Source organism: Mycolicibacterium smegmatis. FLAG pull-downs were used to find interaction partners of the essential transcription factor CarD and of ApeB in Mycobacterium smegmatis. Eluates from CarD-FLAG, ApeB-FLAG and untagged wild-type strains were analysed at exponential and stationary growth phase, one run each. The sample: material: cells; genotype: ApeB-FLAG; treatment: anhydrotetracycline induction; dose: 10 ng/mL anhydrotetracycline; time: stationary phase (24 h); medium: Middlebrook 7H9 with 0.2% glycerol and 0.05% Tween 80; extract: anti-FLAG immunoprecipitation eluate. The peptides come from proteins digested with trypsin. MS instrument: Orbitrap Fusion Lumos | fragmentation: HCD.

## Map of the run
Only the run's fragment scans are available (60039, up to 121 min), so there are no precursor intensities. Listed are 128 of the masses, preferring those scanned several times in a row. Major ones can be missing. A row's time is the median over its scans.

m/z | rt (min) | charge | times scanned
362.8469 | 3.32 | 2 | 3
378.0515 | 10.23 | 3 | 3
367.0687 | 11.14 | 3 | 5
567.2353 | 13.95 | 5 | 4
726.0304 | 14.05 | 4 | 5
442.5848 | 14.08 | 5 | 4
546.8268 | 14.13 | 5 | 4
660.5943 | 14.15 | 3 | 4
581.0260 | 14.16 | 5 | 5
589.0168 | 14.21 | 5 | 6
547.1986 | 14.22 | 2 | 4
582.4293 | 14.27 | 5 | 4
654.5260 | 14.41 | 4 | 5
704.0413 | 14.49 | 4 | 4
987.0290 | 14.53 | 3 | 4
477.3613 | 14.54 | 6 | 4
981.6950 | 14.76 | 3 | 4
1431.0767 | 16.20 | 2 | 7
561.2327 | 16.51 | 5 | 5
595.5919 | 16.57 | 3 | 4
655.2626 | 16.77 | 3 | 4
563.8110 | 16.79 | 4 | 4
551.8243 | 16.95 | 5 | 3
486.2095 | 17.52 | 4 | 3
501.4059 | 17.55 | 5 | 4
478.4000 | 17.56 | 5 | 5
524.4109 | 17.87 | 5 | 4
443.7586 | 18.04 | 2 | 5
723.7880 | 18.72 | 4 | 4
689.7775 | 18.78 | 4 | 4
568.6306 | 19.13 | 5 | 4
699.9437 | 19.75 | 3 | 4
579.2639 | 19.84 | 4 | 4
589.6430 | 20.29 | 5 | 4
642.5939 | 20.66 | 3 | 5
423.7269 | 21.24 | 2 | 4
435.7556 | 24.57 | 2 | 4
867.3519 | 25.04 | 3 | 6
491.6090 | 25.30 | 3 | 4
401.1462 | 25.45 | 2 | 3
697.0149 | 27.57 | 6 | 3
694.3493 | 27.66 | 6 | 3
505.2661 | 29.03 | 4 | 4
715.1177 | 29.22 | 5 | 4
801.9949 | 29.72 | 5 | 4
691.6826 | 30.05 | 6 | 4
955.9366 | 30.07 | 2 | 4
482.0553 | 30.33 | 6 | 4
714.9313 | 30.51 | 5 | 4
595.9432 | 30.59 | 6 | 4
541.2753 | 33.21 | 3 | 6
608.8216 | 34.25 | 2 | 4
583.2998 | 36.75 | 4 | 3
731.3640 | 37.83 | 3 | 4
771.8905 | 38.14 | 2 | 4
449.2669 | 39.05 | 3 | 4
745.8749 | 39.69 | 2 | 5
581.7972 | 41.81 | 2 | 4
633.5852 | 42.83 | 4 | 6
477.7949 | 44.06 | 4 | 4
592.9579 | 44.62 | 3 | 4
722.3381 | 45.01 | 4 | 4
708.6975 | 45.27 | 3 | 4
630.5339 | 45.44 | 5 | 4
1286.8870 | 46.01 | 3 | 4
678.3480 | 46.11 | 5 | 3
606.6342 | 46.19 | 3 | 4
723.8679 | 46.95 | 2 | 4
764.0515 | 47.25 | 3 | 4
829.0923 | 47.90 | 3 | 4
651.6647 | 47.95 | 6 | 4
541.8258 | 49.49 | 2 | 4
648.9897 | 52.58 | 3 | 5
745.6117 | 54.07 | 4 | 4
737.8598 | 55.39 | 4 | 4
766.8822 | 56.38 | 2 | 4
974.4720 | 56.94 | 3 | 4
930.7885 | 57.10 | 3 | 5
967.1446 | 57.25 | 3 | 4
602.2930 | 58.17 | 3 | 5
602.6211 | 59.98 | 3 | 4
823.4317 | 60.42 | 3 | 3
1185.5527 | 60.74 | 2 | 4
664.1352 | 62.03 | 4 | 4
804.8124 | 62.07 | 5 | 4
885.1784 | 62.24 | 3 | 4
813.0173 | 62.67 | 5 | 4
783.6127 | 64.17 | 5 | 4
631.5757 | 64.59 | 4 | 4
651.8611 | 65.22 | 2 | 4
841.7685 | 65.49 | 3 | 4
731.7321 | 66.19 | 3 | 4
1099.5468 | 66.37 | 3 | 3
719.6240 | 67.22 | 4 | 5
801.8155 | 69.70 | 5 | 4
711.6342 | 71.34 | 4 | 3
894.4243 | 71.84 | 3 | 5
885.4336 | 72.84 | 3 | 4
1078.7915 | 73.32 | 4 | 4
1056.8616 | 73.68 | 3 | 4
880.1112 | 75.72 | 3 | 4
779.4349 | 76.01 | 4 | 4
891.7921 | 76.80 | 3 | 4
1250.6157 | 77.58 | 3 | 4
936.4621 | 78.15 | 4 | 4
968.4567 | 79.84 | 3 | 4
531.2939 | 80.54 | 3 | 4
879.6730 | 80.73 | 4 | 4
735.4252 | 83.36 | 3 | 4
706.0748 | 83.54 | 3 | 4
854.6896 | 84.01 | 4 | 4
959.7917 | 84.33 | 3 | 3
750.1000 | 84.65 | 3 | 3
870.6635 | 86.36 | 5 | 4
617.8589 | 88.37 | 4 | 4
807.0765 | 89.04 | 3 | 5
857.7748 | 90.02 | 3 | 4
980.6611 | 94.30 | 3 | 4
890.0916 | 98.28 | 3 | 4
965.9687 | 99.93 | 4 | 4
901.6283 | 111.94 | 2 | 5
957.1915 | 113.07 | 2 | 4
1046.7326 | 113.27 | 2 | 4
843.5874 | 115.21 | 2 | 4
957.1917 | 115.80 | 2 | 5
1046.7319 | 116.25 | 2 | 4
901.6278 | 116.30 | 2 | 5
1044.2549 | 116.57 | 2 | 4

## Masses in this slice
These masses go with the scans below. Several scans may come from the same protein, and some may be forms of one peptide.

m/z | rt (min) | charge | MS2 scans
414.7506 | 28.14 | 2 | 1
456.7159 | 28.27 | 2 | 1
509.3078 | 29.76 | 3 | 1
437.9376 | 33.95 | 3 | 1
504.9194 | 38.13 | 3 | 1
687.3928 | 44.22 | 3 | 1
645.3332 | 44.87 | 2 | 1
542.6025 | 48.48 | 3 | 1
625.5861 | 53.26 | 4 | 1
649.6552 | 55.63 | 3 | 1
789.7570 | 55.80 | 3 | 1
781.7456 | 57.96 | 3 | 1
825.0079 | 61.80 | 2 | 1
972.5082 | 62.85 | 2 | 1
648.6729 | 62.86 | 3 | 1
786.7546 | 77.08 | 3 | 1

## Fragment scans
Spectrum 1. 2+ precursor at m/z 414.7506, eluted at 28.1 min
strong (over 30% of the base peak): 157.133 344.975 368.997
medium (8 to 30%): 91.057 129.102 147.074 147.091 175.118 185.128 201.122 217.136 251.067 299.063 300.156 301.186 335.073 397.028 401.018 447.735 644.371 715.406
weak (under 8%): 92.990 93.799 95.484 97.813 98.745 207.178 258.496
Peptide: LADIQIR (50%) or something else (50%)
Peaks accounted for: 157.133 (a2), 175.118 (y1), 185.128 (b2), 300.156 (b3), 644.371 (y5), 715.406 (y6)

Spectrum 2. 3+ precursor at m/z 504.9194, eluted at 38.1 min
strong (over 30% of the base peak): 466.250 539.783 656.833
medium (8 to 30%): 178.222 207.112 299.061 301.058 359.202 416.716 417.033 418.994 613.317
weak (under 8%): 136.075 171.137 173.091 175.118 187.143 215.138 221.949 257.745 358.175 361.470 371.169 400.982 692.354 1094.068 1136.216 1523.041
Peptide: EASFFVDRLSGER (99%)
Peaks accounted for: 173.091 (a2), 175.118 (y1), 359.202 (y6++), 416.716 (y7++), 466.250 (y8++), 539.783 (y9++), 613.317 (y10++), 656.833 (y11++), 692.354 (y12++)

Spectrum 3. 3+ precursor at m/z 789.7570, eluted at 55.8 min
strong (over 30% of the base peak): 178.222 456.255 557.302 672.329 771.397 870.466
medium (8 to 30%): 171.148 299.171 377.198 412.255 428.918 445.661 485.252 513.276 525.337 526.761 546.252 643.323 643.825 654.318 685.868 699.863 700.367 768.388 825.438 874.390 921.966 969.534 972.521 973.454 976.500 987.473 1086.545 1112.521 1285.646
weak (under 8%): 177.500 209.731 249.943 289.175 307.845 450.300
Peptide: LGQLLSEDKWDLVVVDTPPSR (99%)
Peaks accounted for: 299.171 (b3), 377.198 (y7-H2O++), 412.255 (b4), 456.255 (y4), 525.337 (b5), 557.302 (y5), 643.323 (b11++), 643.825 (b11++ isotope), 654.318 (y6-H2O), 672.329 (y6), 699.863 (b12++), 700.367 (b12++ isotope), 771.397 (y7), 870.466 (y8), 921.966 (y16++), 969.534 (y9), 1285.646 (b11)

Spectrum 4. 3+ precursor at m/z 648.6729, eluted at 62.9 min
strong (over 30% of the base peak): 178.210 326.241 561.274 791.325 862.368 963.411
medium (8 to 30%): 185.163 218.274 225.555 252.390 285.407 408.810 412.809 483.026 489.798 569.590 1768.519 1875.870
Peptide: LVLISVGGIETADDAWER (90%)
Peaks accounted for: 185.163 (a2), 326.241 (b3), 561.274 (y4), 791.325 (y6), 862.368 (y7), 963.411 (y8)

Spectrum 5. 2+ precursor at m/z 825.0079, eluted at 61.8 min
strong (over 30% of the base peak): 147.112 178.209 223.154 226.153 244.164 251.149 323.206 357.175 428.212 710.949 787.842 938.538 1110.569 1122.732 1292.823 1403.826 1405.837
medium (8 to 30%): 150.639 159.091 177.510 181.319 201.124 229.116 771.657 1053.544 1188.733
Peptide: DLQAVAALRPILAAVK (90%)
Peaks accounted for: 147.112 (y1), 201.124 (a2), 229.116 (b2), 357.175 (b3), 428.212 (b4), 710.949 (y14++), 938.538 (b9), 1122.732 (y11), 1292.823 (y13), 1403.826 (b14)

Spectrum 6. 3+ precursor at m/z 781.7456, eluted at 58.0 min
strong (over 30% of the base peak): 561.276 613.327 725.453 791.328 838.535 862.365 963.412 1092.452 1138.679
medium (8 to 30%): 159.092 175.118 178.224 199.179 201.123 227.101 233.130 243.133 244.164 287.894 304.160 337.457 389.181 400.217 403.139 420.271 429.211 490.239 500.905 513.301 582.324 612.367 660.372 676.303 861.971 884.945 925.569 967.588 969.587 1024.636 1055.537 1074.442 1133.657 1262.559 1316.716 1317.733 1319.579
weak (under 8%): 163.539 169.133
Compared with scan 4, the neutral mass is about 399.22 Da heavier. The peaks in common include that scan's y4, y6, y7 and y8. Shifted by that mass: scan 4's b3 to 725.453 (b7 here).
Peptide: VGDKLVLISVGGIETADDAWER (99%)
Peaks accounted for: 159.092 (W immonium), 175.118 (y1), 201.123 (int IS), 243.133 (int IE), 304.160 (y2), 400.217 (b4), 490.239 (y3), 513.301 (b5), 561.276 (y4), 612.367 (b6), 676.303 (y5), 725.453 (b7), 791.328 (y6), 838.535 (b8), 862.365 (y7), 925.569 (b9), 963.412 (y8), 1024.636 (b10), 1074.442 (y9-H2O), 1092.452 (y9), 1138.679 (b12), 1262.559 (y11), 1319.579 (y12)

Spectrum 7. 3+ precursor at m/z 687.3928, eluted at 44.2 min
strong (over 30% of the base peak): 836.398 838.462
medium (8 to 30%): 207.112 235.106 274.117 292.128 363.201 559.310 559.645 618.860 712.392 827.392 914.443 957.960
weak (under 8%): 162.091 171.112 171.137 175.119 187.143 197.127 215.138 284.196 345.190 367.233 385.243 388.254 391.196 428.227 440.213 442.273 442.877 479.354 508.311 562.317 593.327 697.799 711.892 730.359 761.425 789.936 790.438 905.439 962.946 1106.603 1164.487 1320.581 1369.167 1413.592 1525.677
Peptide: GLLTPGVADLGPGGISGRPVAR (90%)
Peaks accounted for: 171.112 (b2), 175.119 (y1), 284.196 (b3), 363.201 (y7-NH3++), 367.233 (b4-H2O), 385.243 (b4), 440.213 (int PGVAD), 442.273 (y4), 562.317 (y12++), 618.860 (y13++), 711.892 (y15++), 712.392 (y15++ isotope), 761.425 (y16++), 789.936 (y17++), 790.438 (y17++ isotope), 838.462 (y18++), 1106.603 (y12-NH3)

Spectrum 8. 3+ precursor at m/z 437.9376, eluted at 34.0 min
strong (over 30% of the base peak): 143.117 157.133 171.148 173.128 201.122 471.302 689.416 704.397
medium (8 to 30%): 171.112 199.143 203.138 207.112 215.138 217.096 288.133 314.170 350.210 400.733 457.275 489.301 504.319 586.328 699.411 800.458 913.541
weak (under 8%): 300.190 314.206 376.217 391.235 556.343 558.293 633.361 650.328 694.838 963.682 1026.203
Peptide: TVVVLTIDPAKR (99%)
Peaks accounted for: 171.148 (int VV-CO), 173.128 (a2), 199.143 (int VV), 201.122 (b2), 215.138 (int LT), 300.190 (b3), 314.206 (int VLT), 350.210 (y6++), 400.733 (y7++), 457.275 (y8++), 471.302 (y4), 556.343 (y10++), 586.328 (y5), 699.411 (y6), 800.458 (y7), 913.541 (y8)

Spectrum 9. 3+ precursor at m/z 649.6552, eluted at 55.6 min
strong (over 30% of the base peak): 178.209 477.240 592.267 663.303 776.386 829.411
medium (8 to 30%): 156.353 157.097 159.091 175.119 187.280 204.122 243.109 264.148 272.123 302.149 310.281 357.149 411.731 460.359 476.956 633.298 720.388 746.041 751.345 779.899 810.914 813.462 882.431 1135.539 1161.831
Peptide: STTPPALDMGSILADTSNR (90%)
Peaks accounted for: 175.119 (y1), 272.123 (b3-H2O), 477.240 (y4), 592.267 (y5), 663.303 (y6), 776.386 (y7), 829.411 (y16++)

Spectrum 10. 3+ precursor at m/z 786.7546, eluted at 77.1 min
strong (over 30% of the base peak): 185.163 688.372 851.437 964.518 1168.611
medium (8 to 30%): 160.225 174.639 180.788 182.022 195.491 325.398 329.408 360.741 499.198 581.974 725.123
Peptide: IVSGASLLQGYTGFIYGGGLWAK (60%) or something else (40%)
Peaks accounted for: 185.163 (a2), 688.372 (y7), 851.437 (y8), 964.518 (y9), 1168.611 (y11)

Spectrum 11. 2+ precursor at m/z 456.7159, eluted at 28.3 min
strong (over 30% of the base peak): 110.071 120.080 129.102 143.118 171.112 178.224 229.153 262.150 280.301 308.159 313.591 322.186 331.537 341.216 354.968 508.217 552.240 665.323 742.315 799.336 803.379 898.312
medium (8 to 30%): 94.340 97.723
Peptide: LGSFMDSR (98%)
Peaks accounted for: 120.080 (F immonium), 143.118 (a2), 171.112 (b2), 262.150 (y2), 508.217 (y4), 742.315 (y6), 799.336 (y7)

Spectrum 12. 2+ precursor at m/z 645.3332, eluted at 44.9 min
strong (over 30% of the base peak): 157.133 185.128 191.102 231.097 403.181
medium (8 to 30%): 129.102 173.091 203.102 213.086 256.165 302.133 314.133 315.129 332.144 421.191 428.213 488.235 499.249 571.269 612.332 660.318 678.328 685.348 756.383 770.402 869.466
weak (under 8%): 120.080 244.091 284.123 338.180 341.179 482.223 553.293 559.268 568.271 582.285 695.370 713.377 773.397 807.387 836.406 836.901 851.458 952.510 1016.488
Peptide: AIADQITGVTETA (99%)
Peaks accounted for: 157.133 (a2), 173.091 (y2-H2O), 185.128 (b2), 191.102 (y2), 203.102 (int TE-CO), 213.086 (int TE-H2O), 231.097 (int TE), 244.091 (int DQ), 256.165 (b3), 302.133 (y3-H2O), 314.133 (int TET-H2O), 315.129 (int ADQ), 332.144 (int TET), 403.181 (y4-H2O), 421.191 (y4), 428.213 (int IADQ), 482.223 (b5-NH3), 499.249 (b5), 559.268 (y6-H2O), 612.332 (b6), 660.318 (y7-H2O), 678.328 (y7), 695.370 (b7-H2O), 713.377 (b7), 770.402 (b8), 773.397 (y8-H2O), 851.458 (b9-H2O), 869.466 (b9), 952.510 (b10-H2O), 1016.488 (y10-H2O)

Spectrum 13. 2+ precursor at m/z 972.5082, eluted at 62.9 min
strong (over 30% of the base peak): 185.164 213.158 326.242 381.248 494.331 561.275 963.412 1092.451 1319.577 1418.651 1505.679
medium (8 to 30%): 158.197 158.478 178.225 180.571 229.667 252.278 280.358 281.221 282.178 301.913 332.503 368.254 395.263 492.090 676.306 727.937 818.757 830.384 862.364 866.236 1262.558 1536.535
The same neutral mass as scan 4, at another charge and at about the same time. Recurring here: scan 4's b3, y4, y7 and y8.
Peptide: LVLISVGGIETADDAWER (99%)
Peaks accounted for: 185.164 (a2), 213.158 (b2), 326.242 (b3), 561.275 (y4), 676.306 (y5), 862.364 (y7), 963.412 (y8), 1092.451 (y9), 1262.558 (y11), 1319.577 (y12), 1418.651 (y13), 1505.679 (y14)

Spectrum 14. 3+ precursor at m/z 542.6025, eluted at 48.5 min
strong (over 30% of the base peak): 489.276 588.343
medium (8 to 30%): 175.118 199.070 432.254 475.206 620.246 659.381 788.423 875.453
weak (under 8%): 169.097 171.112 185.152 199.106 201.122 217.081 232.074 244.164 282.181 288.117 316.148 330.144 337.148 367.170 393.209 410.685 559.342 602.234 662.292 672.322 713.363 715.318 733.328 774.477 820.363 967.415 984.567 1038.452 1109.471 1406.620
Peptide: AC(cam)GFTTLSEAVGSAVR (99%)
Peaks accounted for: 171.112 (int AV), 175.118 (y1), 199.070 (int SE-H2O), 201.122 (int LS), 217.081 (int SE), 232.074 (b2), 288.117 (int SEA), 432.254 (y4), 489.276 (y5), 588.343 (y6), 620.246 (b6-H2O), 659.381 (y7), 733.328 (b7-H2O), 788.423 (y8), 820.363 (b8-H2O), 875.453 (y9), 967.415 (b9), 1038.452 (b10)

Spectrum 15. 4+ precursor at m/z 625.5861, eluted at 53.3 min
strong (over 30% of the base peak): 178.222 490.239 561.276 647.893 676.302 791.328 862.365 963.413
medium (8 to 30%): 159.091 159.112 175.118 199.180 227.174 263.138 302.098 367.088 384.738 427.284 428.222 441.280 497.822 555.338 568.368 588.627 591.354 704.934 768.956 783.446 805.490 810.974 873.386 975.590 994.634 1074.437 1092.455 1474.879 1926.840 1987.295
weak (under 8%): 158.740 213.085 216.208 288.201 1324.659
Against scan 6, this peptide measures about 156.10 Da heavier. The peaks in common include scan 6's y1, y3, y4, y5, y6, y7, y8 and y9. Shifted by that mass: that scan's b8 to 994.634 (b9 here).
Peptide: RVGDKLVLISVGGIETADDAWER (99%)
Peaks accounted for: 159.091 (W immonium), 175.118 (y1), 199.180 (int LI-CO), 227.174 (int LI), 302.098 (int ADD), 384.738 (b7++), 428.222 (b4), 441.280 (b8++), 490.239 (y3), 497.822 (b9++), 561.276 (y4), 647.893 (b13++), 676.302 (y5), 768.956 (b15++), 791.328 (y6), 810.974 (b16-NH3++), 862.365 (y7), 963.413 (y8), 994.634 (b9), 1074.437 (y9-H2O), 1092.455 (y9)

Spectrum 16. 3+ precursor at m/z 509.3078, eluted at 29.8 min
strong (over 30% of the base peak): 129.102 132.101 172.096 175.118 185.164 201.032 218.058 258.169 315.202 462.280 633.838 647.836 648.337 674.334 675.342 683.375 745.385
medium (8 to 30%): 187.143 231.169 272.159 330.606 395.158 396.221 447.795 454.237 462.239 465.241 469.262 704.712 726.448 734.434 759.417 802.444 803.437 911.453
Peptide: unassigned

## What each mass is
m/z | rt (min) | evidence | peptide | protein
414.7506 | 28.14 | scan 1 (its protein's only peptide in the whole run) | LADIQIR (uncertain) | Glycerate kinase (A0QVC7), if the peptide is right (rests on one peptide)
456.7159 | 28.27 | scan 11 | LGSFMDSR | Anion-transporting ATPase (I7GFH8)
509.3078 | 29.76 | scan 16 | not assigned | -
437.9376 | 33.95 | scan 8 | TVVVLTIDPAKR | Anion-transporting ATPase (I7GFH8)
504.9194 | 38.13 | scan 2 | EASFFVDRLSGER | Anion-transporting ATPase (I7GFH8)
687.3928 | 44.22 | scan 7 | GLLTPGVADLGPGGISGRPVAR | pyrD
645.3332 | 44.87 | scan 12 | AIADQITGVTETA | Anion-transporting ATPase (I7GFH8)
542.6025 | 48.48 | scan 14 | AC(cam)GFTTLSEAVGSAVR | pyrD
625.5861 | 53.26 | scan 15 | RVGDKLVLISVGGIETADDAWER | pyrD
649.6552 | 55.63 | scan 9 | STTPPALDMGSILADTSNR | Anion-transporting ATPase (I7GFH8)
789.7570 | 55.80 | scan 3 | LGQLLSEDKWDLVVVDTPPSR | Anion-transporting ATPase (I7GFH8)
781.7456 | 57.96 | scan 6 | VGDKLVLISVGGIETADDAWER | pyrD
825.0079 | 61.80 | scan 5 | DLQAVAALRPILAAVK | pyrD
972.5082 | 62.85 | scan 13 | LVLISVGGIETADDAWER | pyrD
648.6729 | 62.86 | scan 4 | LVLISVGGIETADDAWER | pyrD
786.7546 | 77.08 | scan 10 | IVSGASLLQGYTGFIYGGGLWAK (uncertain) | pyrD, if the peptide is right

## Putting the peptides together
- Scans 2, 3, 8, 9, 11 and 12: 6 peptides of Anion-transporting ATPase (MSMEI_6034, I7GFH8). These scans cover residues 2-20, 49-60, 139-159, 171-178, 262-274 and 364-376 of its 376 residues.
- Scans 4, 5, 6, 7, 13, 14 and 15: 6 peptides of Dihydroorotate dehydrogenase (quinone) (pyrD, A0QZY9). These scans cover residues 188-203, 249-270, 282-304 and 339-354 of its 354 residues. Scan 10 may belong here too.